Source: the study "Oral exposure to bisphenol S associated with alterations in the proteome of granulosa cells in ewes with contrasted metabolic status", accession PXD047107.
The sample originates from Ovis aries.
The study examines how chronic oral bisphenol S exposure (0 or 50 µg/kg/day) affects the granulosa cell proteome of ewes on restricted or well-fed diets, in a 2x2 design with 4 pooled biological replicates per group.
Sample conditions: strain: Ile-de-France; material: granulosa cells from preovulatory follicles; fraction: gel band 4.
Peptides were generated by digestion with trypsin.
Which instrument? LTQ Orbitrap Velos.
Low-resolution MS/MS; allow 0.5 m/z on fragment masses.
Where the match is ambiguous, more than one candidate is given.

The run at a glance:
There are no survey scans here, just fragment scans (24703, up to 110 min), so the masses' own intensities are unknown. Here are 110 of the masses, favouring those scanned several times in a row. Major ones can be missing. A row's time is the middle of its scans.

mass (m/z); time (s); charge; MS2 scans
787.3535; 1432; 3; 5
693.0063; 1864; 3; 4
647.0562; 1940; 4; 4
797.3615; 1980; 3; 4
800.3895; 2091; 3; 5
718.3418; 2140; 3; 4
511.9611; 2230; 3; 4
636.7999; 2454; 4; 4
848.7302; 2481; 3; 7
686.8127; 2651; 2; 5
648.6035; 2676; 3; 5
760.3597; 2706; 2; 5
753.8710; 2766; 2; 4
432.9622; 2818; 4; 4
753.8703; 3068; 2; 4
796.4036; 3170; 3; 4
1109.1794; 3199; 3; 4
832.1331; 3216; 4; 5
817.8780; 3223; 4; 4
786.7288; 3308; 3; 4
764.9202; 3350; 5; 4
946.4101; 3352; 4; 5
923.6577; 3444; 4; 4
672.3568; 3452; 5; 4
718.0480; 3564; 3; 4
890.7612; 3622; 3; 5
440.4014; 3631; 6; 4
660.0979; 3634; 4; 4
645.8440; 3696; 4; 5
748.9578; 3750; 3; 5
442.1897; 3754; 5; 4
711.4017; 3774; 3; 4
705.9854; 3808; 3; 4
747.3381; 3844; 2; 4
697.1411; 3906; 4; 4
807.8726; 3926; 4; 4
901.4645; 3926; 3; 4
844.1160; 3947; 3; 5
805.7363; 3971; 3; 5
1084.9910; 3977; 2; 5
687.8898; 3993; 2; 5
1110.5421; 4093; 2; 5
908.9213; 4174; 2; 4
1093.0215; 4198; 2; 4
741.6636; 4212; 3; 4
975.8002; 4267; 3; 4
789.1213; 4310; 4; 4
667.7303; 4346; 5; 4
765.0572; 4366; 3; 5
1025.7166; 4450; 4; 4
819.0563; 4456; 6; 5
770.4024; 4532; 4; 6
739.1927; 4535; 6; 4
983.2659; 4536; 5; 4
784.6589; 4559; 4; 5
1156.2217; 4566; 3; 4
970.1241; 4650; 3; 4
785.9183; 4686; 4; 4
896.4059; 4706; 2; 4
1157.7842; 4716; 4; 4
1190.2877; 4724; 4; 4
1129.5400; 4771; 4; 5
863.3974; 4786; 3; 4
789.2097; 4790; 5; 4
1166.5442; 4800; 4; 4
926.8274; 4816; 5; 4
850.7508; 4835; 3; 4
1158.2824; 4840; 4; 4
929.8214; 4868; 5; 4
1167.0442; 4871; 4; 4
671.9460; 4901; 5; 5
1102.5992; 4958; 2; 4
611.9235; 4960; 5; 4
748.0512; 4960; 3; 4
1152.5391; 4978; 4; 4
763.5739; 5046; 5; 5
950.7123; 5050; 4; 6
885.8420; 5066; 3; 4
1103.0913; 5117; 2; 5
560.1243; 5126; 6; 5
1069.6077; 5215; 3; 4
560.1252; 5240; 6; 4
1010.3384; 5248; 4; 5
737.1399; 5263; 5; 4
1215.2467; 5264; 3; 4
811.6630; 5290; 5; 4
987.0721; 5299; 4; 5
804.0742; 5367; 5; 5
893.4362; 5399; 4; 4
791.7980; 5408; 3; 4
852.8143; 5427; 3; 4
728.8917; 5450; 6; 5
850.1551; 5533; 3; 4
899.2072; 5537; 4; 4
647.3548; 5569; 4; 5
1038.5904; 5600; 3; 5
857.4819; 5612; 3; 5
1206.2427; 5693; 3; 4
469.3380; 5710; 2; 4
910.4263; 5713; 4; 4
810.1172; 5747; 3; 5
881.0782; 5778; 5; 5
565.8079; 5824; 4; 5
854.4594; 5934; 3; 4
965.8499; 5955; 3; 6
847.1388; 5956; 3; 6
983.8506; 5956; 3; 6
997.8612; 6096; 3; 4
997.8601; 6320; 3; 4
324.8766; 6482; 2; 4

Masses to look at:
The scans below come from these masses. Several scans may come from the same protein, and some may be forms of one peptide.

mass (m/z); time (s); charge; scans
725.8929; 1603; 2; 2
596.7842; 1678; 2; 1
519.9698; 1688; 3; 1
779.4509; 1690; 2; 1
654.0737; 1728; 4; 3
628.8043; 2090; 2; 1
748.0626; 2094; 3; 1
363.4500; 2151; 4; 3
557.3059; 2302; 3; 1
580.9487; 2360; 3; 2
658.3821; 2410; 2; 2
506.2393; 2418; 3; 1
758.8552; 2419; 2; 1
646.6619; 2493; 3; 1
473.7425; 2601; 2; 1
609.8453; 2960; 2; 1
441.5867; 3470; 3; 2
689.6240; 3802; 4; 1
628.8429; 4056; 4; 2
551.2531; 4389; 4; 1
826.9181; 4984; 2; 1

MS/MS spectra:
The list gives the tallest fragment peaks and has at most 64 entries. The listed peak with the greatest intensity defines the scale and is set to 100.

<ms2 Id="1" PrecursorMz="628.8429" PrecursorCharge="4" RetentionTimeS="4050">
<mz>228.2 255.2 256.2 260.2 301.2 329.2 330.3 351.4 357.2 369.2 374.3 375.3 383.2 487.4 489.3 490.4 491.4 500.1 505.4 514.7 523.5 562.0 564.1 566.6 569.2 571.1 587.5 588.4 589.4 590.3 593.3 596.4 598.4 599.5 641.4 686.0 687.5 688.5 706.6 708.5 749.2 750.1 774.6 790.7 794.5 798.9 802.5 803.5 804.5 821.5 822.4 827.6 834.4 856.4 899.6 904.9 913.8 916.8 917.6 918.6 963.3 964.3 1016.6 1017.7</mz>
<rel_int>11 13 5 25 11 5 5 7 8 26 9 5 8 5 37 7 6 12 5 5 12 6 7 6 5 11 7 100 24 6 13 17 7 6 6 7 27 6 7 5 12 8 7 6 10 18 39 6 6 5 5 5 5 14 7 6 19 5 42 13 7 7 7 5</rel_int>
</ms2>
Top hit: IIRPFFLKHESQVDDVVNDLK, very strong, 99%
Interpreted peaks: 260.2: y2, 357.2: y3-H2O, 383.2: b3, 489.3: y4, 490.4: y4 isotope, 571.1: b14(3+), 588.4: y5, 589.4: y5 isotope, 641.4: b10(2+), 687.5: y6, 688.5: y6 isotope, 749.2: b12(2+) or y13(2+), 774.6: b6, 798.9: b13(2+), 802.5: y7, 803.5: y7 isotope, 856.4: b14(2+), 899.6: y8-H2O, 913.8: b15(2+), 917.6: y8, 918.6: y8 isotope, 1016.6: y9, 1017.7: y9 isotope

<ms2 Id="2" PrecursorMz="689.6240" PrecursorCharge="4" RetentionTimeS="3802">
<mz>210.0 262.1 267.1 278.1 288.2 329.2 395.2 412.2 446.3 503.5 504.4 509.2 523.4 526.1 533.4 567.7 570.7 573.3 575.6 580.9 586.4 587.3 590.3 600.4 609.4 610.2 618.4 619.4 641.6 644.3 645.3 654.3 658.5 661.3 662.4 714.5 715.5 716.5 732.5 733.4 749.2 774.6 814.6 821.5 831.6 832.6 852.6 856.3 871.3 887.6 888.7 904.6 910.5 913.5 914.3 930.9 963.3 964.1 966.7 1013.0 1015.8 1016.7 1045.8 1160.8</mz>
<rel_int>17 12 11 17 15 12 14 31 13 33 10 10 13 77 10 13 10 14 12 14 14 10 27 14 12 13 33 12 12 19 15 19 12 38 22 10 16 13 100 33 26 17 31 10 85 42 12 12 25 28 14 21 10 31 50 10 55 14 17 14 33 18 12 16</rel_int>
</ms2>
Compared with scan 1, this peptide measures about 243.12 Da heavier. The peaks in common include scan 1's b6, b10(2+), b14(2+) and b15(2+). Moved by the same mass: scan 1's y2 to 503.5 (y4 here), y4 to 732.5 (y6 here), y5 to 831.6 (y7 here), y8 to 1160.8 (y10 here).
Top hit: IIRPFFLKHESQVDDVVNDLKDK, very strong, 99%
Interpreted peaks: 262.1: y2, 503.5: y4, 504.4: y4 isotope, 523.4: y9(2+), 609.4: b5-H2O or b15(3+), 618.4: y5, 619.4: y5 isotope, 641.6: b10(2+), 732.5: y6, 733.4: y6 isotope, 749.2: b12(2+), 774.6: b6, 814.6: y7-NH3, 831.6: y7, 832.6: y7 isotope, 856.3: b14(2+), 871.3: y15(2+), 887.6: b7, 888.7: b7 isotope, 904.6: b15-H2O(2+), 913.5: b15(2+), 963.3: b16(2+), 1015.8: b8, 1016.7: b8 isotope, 1160.8: y10

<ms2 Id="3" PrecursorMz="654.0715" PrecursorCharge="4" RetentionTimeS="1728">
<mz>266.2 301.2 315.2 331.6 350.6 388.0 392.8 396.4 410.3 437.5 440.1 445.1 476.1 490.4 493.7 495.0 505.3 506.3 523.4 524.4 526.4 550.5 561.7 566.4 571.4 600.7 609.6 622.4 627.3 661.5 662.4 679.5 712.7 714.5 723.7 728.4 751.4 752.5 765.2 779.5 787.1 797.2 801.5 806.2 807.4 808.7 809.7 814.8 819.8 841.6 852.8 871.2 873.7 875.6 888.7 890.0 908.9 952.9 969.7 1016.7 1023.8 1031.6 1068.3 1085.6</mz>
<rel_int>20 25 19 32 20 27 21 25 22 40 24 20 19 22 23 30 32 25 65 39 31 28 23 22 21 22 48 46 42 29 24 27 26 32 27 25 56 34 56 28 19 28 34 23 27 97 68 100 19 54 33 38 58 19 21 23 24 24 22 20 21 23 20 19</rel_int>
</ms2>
Top hit: VLHEAEGHIVTC(pam)ETNTGEVYRGK, moderate, 70%
Interpreted peaks: 437.5: b8(2+), 505.3: y4-H2O, 523.4: y4, 550.5: b5, 622.4: y5, 661.5: b6-H2O, 679.5: b6, 712.7: y19(3+), 714.5: y12(2+), 751.4: y6, 752.5: y6 isotope, 765.2: y13(2+), 787.1: b14-H2O(2+), 801.5: y21(3+), 808.7: y7, 814.8: y14(2+), 852.8: b15(2+), 871.2: y15(2+), 873.7: b8, 1023.8: y9 or y18-H2O(2+), 1068.3: y19(2+), 1085.6: b10

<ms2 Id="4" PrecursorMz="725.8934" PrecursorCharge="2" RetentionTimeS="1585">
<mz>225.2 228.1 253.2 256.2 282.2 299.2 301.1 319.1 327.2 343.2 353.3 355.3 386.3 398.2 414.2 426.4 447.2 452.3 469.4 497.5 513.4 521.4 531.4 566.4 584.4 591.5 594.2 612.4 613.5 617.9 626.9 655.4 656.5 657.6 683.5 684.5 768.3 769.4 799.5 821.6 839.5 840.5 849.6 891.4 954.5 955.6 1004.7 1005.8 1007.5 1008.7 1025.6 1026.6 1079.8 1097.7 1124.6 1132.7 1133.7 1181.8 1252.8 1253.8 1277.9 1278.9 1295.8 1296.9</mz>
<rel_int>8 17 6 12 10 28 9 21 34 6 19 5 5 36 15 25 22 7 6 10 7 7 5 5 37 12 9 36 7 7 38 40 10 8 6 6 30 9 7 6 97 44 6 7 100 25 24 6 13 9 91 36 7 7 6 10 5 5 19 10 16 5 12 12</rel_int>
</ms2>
Top hit: VVAGVASALAHRYH, strong, 90%
Interpreted peaks: 253.2: b3-NH3, 299.2: a4, 301.1: y2-H2O, 319.1: y2, 327.2: b4, 398.2: a5, 426.4: b5, 469.4: a6, 497.5: b6, 513.4: y9(2+), 566.4: b7-H2O, 584.4: b7, 591.5: y11(2+), 594.2: y4-H2O, 612.4: y4, 613.5: y4 isotope, 617.9: y12-H2O(2+), 626.9: y12(2+), 655.4: b8, 656.5: b8 isotope, 683.5: y5, 821.6: b10-H2O, 839.5: b10, 840.5: b10 isotope, 849.6: y7-H2O, 954.5: y8, 955.6: y8 isotope, 1025.6: y9, 1026.6: y9 isotope, 1124.6: y10, 1132.7: b12, 1133.7: b12 isotope, 1181.8: y11, 1252.8: y12, 1253.8: y12 isotope, 1295.8: b13

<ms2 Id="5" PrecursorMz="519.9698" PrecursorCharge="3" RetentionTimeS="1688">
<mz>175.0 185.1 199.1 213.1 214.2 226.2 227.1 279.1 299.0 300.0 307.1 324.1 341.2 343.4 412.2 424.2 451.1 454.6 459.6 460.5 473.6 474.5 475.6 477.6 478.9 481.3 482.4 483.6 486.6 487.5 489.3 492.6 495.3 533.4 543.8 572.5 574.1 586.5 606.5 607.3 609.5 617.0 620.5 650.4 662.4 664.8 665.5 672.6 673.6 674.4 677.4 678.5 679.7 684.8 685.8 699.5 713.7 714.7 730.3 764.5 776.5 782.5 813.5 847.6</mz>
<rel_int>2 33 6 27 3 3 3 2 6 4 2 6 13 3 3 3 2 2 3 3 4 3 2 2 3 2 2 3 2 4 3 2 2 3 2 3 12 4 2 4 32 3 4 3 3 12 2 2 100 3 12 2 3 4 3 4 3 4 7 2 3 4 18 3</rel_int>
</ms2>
Top hit: VLQATVVAVGSGSK(cam)GK, moderate, 65% / VLQATVVAVGSGSKGK(cam), very weak, 5%
Positional isomers that this scan does not fully resolve.
Interpreted peaks (best match): 185.1: a2, 213.1: b2, 341.2: b3, 412.2: b4, 424.2: y9(2+), 495.3: b5-H2O, 574.1: y12(2+), 609.5: y13(2+), 664.8: y14-NH3(2+) or y14-H2O(2+), 673.6: y14(2+), 677.4: y7, 678.5: y7 isotope, 776.5: y8, 782.5: b8

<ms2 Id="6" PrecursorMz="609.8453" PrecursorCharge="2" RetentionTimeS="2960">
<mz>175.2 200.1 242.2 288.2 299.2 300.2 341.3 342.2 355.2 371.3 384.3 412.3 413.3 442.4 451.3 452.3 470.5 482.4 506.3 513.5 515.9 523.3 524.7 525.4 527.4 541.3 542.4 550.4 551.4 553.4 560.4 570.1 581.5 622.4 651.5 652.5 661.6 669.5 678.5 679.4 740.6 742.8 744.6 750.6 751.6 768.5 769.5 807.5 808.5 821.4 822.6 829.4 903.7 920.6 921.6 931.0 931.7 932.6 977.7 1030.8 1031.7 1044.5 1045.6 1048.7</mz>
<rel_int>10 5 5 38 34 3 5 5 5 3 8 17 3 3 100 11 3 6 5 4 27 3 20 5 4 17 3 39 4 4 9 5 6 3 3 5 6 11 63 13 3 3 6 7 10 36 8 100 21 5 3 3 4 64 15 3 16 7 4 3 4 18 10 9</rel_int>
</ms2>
Top hit: VAQLEQVYIR, very strong, 99%
Interpreted peaks: 175.2: y1, 288.2: y2, 299.2: b3, 384.3: a4, 412.3: b4, 413.3: b4 isotope, 451.3: y3, 452.3: y3 isotope, 515.9: y8-H2O(2+), 523.3: b5-H2O, 524.7: y8(2+), 541.3: b5, 542.4: b5 isotope, 550.4: y4, 551.4: y4 isotope, 560.4: y9(2+), 651.5: b6-H2O, 652.5: b6-NH3, 669.5: b6, 678.5: y5, 679.4: y5 isotope, 768.5: b7, 769.5: b7 isotope, 807.5: y6, 808.5: y6 isotope, 920.6: y7, 921.6: y7 isotope, 931.7: b8, 932.6: b8 isotope, 1044.5: b9, 1045.6: b9 isotope, 1048.7: y8

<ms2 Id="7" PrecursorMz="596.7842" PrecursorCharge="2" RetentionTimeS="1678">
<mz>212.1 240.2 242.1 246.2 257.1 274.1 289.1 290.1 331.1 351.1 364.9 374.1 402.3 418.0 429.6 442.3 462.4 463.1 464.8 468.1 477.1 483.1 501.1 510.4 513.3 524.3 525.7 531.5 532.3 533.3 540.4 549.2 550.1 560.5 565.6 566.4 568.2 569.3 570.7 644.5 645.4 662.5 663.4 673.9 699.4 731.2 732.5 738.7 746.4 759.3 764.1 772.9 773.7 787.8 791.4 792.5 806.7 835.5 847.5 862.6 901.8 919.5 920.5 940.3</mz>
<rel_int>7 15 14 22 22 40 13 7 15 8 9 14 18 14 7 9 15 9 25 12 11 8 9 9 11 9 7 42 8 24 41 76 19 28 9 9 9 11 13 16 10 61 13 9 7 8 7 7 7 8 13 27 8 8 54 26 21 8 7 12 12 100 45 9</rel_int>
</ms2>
Top hit: LC(cam)GAELSSEAR, very strong, 99%
Interpreted peaks: 246.2: y2 or a2, 274.1: b2, 331.1: b3, 402.3: b4, 462.4: y4, 513.3: b5-H2O, 531.5: b5 or y10-H2O(2+), 540.4: y10(2+), 549.2: y5, 550.1: y5 isotope, 644.5: b6 or y6-H2O, 662.5: y6, 663.4: y6 isotope, 731.2: b7, 791.4: y7, 792.5: y7 isotope, 862.6: y8, 919.5: y9, 920.5: y9 isotope

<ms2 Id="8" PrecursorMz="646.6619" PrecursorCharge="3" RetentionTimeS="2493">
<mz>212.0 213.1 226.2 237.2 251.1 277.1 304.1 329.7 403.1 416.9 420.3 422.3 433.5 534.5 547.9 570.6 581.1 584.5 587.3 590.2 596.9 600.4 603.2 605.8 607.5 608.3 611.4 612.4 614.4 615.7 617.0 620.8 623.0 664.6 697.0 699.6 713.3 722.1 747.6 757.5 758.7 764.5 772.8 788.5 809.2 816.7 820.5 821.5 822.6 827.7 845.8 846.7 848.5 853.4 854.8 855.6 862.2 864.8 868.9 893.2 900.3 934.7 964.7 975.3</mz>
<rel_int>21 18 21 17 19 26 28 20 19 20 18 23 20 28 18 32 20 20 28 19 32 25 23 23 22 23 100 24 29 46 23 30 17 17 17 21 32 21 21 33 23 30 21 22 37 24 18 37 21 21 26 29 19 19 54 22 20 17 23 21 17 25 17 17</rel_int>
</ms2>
Top hit: no reliable match

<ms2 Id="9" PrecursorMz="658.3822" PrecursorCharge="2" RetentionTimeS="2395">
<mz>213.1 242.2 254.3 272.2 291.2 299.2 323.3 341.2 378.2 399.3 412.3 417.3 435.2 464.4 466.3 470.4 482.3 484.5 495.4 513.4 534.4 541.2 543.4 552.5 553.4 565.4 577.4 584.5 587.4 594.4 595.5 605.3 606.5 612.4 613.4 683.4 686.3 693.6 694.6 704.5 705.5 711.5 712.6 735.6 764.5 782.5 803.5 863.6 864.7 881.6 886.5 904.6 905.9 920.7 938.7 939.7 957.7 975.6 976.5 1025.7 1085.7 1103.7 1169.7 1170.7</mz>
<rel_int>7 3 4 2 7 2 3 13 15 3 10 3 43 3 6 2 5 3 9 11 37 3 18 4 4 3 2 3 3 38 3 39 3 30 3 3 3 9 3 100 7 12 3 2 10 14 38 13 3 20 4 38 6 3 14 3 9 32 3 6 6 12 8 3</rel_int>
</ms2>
Top hit: VLQATVVAVGSGSK, very strong, 99%
Interpreted peaks: 213.1: b2, 291.2: y3, 323.3: b3-H2O, 341.2: b3, 378.2: y4, 412.3: b4, 417.3: y5-H2O, 435.2: y5, 495.4: b5-H2O, 513.4: b5, 534.4: y6, 543.4: y12-H2O(2+), 552.5: y12(2+), 584.5: a6, 587.4: y7-H2O, 594.4: b6-H2O, 595.5: b6-H2O isotope, 605.3: y7, 606.5: y7 isotope, 612.4: b6, 613.4: b6 isotope, 686.3: y8-H2O, 693.6: b7-H2O, 704.5: y8, 705.5: y8 isotope, 711.5: b7, 712.6: b7 isotope, 764.5: b8-H2O, 782.5: b8, 803.5: y9, 863.6: b9-H2O, 881.6: b9, 886.5: y10-H2O, 904.6: y10, 920.7: b10-H2O, 938.7: b10, 939.7: b10 isotope, 957.7: y11-H2O, 975.6: y11, 976.5: y11 isotope, 1025.7: b11, 1085.7: y12-H2O, 1103.7: y12, 1169.7: b13, 1170.7: b13 isotope

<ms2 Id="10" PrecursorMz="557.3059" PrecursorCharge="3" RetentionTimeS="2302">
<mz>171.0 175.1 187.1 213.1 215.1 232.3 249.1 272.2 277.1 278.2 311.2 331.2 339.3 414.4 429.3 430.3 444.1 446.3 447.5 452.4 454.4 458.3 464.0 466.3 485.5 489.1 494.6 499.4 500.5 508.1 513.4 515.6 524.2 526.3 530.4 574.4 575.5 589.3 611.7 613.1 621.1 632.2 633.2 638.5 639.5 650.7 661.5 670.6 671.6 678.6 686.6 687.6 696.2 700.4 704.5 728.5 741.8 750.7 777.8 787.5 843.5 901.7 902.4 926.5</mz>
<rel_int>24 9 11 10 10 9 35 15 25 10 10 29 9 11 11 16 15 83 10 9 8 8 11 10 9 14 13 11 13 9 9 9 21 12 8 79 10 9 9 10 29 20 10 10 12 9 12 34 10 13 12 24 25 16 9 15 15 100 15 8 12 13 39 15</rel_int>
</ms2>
Top hit: AVC(cam)VLKGDGPVQGTIR, very strong, 99%
Interpreted peaks: 175.1: y1, 331.2: b3, 414.4: y8(2+) or y12(3+), 429.3: y4-NH3, 430.3: b4, 446.3: y4, 447.5: y4 isotope, 499.4: b10(2+), 500.5: y10(2+), 574.4: y5, 575.5: y5 isotope, 613.1: b12(2+), 621.1: y12(2+), 670.6: y13(2+), 700.4: a7, 728.5: b7, 750.7: y14(2+), 843.5: b8

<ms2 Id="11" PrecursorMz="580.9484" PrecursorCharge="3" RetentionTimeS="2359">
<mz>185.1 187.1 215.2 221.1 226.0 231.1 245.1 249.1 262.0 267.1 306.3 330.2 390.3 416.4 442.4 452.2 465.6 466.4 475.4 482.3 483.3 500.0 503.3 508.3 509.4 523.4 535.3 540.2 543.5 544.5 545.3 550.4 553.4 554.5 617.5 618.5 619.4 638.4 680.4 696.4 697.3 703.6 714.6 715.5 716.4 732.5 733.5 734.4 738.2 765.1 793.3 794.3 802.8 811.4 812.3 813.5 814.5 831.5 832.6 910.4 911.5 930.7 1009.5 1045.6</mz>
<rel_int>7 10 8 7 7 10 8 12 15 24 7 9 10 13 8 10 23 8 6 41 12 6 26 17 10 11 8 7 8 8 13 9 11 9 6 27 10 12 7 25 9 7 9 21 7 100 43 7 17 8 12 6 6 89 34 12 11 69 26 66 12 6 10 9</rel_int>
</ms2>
Relative to scan 2, the neutral mass is about 1014.64 Da lighter. Shared peaks include scan 2's y4, y5, y6, y7 and y9(2+).
Top hit: HESQVDDVVNDLKDK, very strong, 99%
Interpreted peaks: 249.1: b2-H2O, 267.1: b2, 390.3: y3, 416.4: y7(2+), 482.3: b4, 483.3: b4 isotope, 503.3: y4, 523.4: y9(2+), 535.3: y14(3+), 553.4: b10-H2O(2+) or a5, 618.5: y5, 619.4: y5 isotope, 696.4: b6, 697.3: b6 isotope, 732.5: y6, 733.5: y6 isotope, 738.2: y13(2+), 811.4: b7, 812.3: b7 isotope, 831.5: y7, 832.6: y7 isotope, 910.4: b8, 911.5: b8 isotope, 930.7: y8, 1009.5: b9, 1045.6: y9

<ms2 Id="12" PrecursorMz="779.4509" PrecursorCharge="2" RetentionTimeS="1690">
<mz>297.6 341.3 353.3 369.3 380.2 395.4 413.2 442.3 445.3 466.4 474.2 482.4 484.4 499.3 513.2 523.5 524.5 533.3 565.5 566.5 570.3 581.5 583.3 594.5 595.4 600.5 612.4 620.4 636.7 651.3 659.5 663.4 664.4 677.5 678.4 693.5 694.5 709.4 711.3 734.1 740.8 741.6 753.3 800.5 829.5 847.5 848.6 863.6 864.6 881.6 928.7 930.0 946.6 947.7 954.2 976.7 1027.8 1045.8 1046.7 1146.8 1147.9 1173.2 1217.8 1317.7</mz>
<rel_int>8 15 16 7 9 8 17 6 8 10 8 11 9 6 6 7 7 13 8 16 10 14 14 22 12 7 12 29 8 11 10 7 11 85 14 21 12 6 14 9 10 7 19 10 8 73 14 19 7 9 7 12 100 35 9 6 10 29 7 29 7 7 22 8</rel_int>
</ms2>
Against scan 9, the neutral mass is about 242.14 Da heavier. Shared peaks include scan 9's b3, b5, b6, b7 and b9. Shifted by that mass: scan 9's y3 to 533.3 (y5 here), y4 to 620.4 (y6 here), y5 to 677.5 (y7 here), y7 to 847.5 (y9 here), y8 to 946.6 (y10 here).
Top hit: VLQATVVAVGSGSK(cam)GK, moderate, 65% / VLQATVVAVGSGSKGK(cam), very weak, 5%
Positional isomers that this scan does not fully resolve.
Interpreted peaks (best match): 341.3: b3, 395.4: b4-NH3, 513.2: b5, 523.5: y11(2+), 533.3: y5, 594.5: b6-H2O, 600.5: y13-H2O(2+), 612.4: b6, 620.4: y6, 659.5: y7-H2O, 677.5: y7, 678.4: y7 isotope, 693.5: b7-H2O, 711.3: b7, 829.5: y9-H2O, 847.5: y9, 848.6: y9 isotope, 863.6: b9-H2O, 881.6: b9, 928.7: y10-H2O, 946.6: y10, 947.7: y10 isotope, 1027.8: y11-H2O, 1045.8: y11, 1046.7: y11 isotope, 1146.8: y12, 1147.9: y12 isotope, 1217.8: y13

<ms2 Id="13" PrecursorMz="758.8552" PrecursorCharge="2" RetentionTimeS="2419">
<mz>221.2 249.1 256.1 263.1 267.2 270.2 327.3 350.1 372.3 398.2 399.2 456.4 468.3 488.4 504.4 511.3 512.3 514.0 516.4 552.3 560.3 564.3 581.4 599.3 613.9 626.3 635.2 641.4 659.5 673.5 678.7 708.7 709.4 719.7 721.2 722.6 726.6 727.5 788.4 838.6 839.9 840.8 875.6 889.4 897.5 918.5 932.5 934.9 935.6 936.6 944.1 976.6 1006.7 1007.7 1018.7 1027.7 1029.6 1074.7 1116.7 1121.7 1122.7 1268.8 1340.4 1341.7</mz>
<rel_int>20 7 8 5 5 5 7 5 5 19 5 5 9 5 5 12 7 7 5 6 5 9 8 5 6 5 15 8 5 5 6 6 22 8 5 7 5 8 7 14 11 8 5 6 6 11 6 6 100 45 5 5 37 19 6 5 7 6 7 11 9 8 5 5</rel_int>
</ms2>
Top hit: TFFDAPEKNYER, very strong, 99%
Interpreted peaks: 221.2: a2, 249.1: b2, 468.3: y7(2+), 511.3: b4, 564.3: b5-H2O or y4-NH3, 581.4: y4, 635.2: y10(2+), 709.4: y5, 838.6: y6, 918.5: b8-H2O or y7-NH3, 935.6: y7, 1006.7: y8, 1007.7: y8 isotope, 1121.7: y9, 1122.7: y9 isotope, 1268.8: y10

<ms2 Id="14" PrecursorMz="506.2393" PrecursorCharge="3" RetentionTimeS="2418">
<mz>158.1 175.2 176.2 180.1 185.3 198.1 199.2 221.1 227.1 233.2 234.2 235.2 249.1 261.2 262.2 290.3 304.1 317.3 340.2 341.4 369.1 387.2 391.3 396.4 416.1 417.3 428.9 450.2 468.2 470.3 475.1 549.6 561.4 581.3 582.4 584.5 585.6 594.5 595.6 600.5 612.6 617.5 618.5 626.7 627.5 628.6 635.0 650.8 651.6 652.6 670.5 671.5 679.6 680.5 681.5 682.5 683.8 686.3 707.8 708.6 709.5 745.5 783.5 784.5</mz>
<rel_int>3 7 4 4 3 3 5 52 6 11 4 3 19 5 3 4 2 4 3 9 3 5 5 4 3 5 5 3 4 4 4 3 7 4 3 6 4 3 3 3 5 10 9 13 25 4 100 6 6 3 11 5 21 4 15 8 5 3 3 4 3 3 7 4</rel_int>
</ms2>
Same neutral mass as scan 13, in a different charge state and at about the same time. Shared peaks include that scan's b2, y4 and y10(2+).
Top hit: TFFDAPEKNYER, very strong, 99%
Interpreted peaks: 175.2: y1, 221.1: a2, 249.1: b2, 304.1: y2, 581.3: y4, 635.0: y10(2+)

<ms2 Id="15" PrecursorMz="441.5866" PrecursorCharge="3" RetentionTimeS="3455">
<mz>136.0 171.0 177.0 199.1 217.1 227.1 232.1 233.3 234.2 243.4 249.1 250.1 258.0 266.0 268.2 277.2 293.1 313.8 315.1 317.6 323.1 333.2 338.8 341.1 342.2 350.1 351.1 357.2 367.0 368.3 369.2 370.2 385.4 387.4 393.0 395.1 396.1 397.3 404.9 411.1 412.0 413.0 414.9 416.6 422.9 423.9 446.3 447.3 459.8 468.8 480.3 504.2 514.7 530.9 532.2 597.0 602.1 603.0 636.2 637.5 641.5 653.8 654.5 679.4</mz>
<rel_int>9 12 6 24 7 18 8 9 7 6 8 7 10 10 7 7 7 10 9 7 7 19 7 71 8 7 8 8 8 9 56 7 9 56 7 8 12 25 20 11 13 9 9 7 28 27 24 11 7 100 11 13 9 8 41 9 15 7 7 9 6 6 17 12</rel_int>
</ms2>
Top hit: no peptide assigned

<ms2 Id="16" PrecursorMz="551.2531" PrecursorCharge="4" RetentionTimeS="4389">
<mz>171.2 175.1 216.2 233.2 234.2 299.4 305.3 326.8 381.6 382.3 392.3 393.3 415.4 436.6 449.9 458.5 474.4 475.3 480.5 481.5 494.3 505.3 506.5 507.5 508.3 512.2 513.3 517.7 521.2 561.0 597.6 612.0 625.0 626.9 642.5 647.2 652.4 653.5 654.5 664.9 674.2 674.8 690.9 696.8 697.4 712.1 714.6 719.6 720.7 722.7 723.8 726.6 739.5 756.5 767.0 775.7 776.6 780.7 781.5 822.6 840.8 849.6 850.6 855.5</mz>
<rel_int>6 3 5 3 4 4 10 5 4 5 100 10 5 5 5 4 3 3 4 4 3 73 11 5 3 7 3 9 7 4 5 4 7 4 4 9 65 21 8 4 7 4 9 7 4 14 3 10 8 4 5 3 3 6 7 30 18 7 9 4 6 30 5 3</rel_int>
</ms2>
Top hit: MLFLM(ox)MC(cam)HPN(deam)FDKMLEK, weak, 40% / M(ox)LFLMMC(cam)HPN(deam)FDKMLEK, very weak, 5%
Positional isomers that this scan does not fully resolve.
Interpreted peaks (best match): 392.3: b3, 393.3: b3 isotope, 505.3: b4, 506.5: b4 isotope, 517.7: y12(3+), 647.2: b10(2+), 652.4: b5, 653.5: b5 isotope, 775.7: y12(2+), 849.6: y13(2+)

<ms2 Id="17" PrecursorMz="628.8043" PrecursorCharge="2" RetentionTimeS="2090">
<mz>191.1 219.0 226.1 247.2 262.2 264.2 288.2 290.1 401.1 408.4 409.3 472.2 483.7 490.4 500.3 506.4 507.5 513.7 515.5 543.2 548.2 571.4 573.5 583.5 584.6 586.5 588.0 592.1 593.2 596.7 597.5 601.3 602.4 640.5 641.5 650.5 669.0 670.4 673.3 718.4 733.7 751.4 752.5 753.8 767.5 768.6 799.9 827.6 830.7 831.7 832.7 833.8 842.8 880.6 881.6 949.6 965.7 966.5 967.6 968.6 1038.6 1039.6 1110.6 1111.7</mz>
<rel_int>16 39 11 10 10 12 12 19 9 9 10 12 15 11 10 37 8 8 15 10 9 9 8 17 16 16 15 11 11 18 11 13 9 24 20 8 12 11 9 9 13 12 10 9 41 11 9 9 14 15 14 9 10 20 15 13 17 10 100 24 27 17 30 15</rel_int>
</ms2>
Top hit: M(ox)AASLM(ox)NPYVK, very strong, 99%
Interpreted peaks: 191.1: a2, 219.0: b2, 262.2: a3, 290.1: b3, 409.3: y3, 490.4: b5, 506.4: y4, 507.5: y4 isotope, 751.4: b7, 767.5: y6, 768.6: y6 isotope, 880.6: y7, 949.6: y8-H2O, 967.6: y8, 968.6: y8 isotope, 1038.6: y9, 1039.6: y9 isotope, 1110.6: b10, 1111.7: b10 isotope

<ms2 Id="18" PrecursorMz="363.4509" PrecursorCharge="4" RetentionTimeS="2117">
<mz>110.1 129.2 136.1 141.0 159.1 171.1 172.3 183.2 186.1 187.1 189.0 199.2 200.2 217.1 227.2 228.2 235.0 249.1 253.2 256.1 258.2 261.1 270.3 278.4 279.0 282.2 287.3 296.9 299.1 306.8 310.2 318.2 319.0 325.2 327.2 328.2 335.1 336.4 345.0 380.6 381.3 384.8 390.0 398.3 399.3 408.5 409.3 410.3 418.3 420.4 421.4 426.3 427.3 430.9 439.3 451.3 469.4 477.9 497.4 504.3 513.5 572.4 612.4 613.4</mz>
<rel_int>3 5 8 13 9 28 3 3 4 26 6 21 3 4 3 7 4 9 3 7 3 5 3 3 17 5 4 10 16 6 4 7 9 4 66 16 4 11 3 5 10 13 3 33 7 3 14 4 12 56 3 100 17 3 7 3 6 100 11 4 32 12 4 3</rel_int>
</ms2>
Same neutral mass as scan 4, at another charge, but 9 min later. Recurring here: scan 4's b4, b5, b6, y4 and y9(2+).
Top hit: VVAGVASALAHRYH, strong, 90%
Interpreted peaks: 110.1: imm. H, 136.1: imm. Y, 171.1: a2, 199.2: b2, 270.3: b3, 319.0: y2 or y8(3+), 327.2: b4, 384.8: b9(2+), 418.3: y12(3+), 420.4: b10(2+), 426.3: b5, 427.3: b5 isotope, 477.9: y8(2+), 497.4: b6, 513.5: y9(2+), 612.4: y4

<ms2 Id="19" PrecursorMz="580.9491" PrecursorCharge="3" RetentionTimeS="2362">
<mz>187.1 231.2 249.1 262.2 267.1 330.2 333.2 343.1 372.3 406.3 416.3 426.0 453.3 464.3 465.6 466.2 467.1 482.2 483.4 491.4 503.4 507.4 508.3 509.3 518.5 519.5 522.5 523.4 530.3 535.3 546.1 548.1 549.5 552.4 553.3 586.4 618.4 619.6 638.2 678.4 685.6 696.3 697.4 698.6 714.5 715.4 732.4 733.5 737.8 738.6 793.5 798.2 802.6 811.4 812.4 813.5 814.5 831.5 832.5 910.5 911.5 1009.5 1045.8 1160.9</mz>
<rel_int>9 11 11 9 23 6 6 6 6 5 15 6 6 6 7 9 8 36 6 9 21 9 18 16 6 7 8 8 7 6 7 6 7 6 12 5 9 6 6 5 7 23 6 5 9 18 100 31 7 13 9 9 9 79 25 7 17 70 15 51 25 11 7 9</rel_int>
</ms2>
The same precursor as scan 11 and at about the same time. Shared peaks include scan 11's b9, y4, y5, y6, y7, y7(2+), y9(2+) and y13(2+).
Top hit: HESQVDDVVNDLKDK, very strong, 99%
Interpreted peaks: 249.1: b2-H2O, 262.2: y2, 267.1: b2, 372.3: y3-H2O, 406.3: b7(2+), 416.3: y7(2+), 464.3: b4-H2O, 466.2: y8(2+), 482.2: b4, 483.4: b4 isotope, 503.4: y4, 523.4: y9(2+), 553.3: b10-H2O(2+) or a5, 618.4: y5, 678.4: b6-H2O, 696.3: b6, 697.4: b6 isotope, 714.5: y6-H2O, 715.4: y6-NH3, 732.4: y6, 733.5: y6 isotope, 737.8: y13(2+), 793.5: y14-H2O(2+), 798.2: b14(2+), 802.6: y14(2+), 811.4: b7, 812.4: b7 isotope, 814.5: y7-NH3, 831.5: y7, 832.5: y7 isotope, 910.5: b8, 911.5: b8 isotope, 1009.5: b9

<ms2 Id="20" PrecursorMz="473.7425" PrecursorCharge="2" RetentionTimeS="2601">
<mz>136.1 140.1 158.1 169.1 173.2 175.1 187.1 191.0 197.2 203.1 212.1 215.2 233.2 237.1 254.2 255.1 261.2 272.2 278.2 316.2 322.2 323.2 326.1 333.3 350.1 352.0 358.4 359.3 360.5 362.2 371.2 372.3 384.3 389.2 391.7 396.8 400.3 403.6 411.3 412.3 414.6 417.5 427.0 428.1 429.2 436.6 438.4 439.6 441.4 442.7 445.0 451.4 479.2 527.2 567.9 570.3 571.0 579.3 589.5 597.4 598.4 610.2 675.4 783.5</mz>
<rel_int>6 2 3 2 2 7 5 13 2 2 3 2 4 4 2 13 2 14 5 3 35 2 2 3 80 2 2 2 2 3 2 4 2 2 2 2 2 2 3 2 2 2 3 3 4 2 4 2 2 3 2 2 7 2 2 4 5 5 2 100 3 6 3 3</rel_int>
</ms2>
Top hit: YWEPVPR, moderate, 80%
Interpreted peaks: 158.1: y1-NH3, 175.1: y1, 254.2: y2-H2O, 255.1: y2-NH3, 272.2: y2, 322.2: a2, 350.1: b2, 479.2: b3, 579.3: y5-H2O, 597.4: y5, 598.4: y5 isotope, 675.4: b5, 783.5: y6

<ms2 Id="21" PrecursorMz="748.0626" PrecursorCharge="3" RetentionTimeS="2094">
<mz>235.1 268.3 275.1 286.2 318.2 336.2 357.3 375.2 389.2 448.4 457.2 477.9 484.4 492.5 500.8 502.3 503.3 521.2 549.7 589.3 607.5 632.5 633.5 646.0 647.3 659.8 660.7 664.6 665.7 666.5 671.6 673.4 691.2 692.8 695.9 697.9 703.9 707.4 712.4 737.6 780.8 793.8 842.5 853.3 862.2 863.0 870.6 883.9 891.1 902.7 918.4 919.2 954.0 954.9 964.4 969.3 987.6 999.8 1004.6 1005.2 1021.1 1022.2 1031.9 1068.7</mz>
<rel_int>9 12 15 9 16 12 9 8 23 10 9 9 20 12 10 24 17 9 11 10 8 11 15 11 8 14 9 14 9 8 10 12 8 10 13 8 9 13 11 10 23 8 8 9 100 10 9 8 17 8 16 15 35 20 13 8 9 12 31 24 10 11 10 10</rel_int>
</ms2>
Top hit: YATALYSAASKQNKLEQVEK, very strong, 98%
Interpreted peaks: 235.1: b2, 318.2: b3-H2O, 336.2: b3, 375.2: y3, 389.2: b4-H2O, 502.3: b5-H2O, 632.5: y5, 862.2: y15(2+), 870.6: b16(2+), 918.4: y16(2+), 954.0: y17(2+), 987.6: y8, 1004.6: y18(2+)

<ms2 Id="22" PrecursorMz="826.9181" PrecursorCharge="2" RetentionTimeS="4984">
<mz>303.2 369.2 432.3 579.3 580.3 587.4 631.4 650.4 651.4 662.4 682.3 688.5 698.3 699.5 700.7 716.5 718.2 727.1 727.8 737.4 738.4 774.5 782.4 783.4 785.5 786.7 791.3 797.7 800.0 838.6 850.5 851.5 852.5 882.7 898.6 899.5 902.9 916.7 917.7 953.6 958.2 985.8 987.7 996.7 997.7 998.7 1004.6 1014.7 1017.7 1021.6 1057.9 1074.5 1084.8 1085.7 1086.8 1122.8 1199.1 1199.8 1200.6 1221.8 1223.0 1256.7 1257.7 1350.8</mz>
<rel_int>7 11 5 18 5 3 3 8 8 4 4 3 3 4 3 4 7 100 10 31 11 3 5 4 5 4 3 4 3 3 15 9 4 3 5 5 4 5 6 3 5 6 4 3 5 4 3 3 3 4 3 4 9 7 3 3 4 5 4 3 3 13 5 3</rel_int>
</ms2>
Top hit: SLPVGDSFLSAFEQR, very strong, 99%
Interpreted peaks: 303.2: y2, 369.2: a4, 432.3: y3, 579.3: y4, 580.3: y4 isotope, 650.4: y5, 727.1: y13(2+), 737.4: y6, 738.4: y6 isotope, 785.5: b8-H2O, 850.5: y7, 851.5: y7 isotope, 997.7: y8, 998.7: y8 isotope, 1074.5: b11, 1084.8: y9, 1085.7: y9 isotope, 1199.8: y10, 1200.6: y10 isotope, 1221.8: b12, 1256.7: y11, 1257.7: y11 isotope, 1350.8: b13

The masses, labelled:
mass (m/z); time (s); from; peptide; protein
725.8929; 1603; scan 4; VVAGVASALAHRYH; HBBC (or a close relative)
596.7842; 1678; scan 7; LC(cam)GAELSSEAR; CCDC167
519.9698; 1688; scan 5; VLQATVVAVGSGSK(cam)GK (uncertain); 10 kDa heat shock protein, mitochondrial (A0A836A170), if the peptide is right
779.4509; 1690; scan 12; VLQATVVAVGSGSK(cam)GK (uncertain); 10 kDa heat shock protein, mitochondrial (A0A836A170), if the peptide is right
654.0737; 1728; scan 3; VLHEAEGHIVTC(pam)ETNTGEVYRGK (uncertain); SNRPD3, if the peptide is right
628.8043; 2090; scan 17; M(ox)AASLM(ox)NPYVK; ATP synthase peripheral stalk subunit OSCP, mitochondrial (A0A836D8K3)
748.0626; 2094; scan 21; YATALYSAASKQNKLEQVEK; ATP synthase peripheral stalk subunit OSCP, mitochondrial (A0A836D8K3)
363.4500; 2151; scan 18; VVAGVASALAHRYH; HBBC (or a close relative)
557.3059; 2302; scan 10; AVC(cam)VLKGDGPVQGTIR; SOD1
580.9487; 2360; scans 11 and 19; HESQVDDVVNDLKDK; REEP5
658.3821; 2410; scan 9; VLQATVVAVGSGSK; 10 kDa heat shock protein, mitochondrial (A0A836A170)
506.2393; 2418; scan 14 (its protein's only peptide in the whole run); TFFDAPEKNYER; NADH dehydrogenase [ubiquinone] 1 beta subcomplex subunit 5, mitochondrial (A0A8N7XJ68) (rests on one peptide)
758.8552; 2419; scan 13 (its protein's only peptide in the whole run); TFFDAPEKNYER; NADH dehydrogenase [ubiquinone] 1 beta subcomplex subunit 5, mitochondrial (A0A8N7XJ68) (rests on one peptide)
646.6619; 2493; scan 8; unknown; -
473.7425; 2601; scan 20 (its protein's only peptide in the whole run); YWEPVPR (uncertain); Uncharacterized protein (A0A836CSB5), if the peptide is right (rests on one peptide)
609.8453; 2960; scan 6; VAQLEQVYIR; SNRPD3
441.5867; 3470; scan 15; unknown; -
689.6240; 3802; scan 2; IIRPFFLKHESQVDDVVNDLKDK; REEP5
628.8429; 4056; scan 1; IIRPFFLKHESQVDDVVNDLK; REEP5
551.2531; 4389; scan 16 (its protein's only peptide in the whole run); MLFLM(ox)MC(cam)HPN(deam)FDKMLEK (only a guess); TOGARAM1, if the peptide is right (rests on one peptide)
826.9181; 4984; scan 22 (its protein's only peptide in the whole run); SLPVGDSFLSAFEQR; C8G (rests on one peptide)

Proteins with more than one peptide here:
- Scans 1, 2, 11 and 19: 3 peptides of Receptor accessory protein 5 (REEP5, A0AC11BSB7). These scans cover residues 171-193 of its 220 residues.
- Scans 17 and 21: 2 peptides of ATP synthase peripheral stalk subunit OSCP, mitochondrial (JEQ12_001161, A0A836D8K3). These scans cover residues 41-60 and 74-84 of its 213 residues.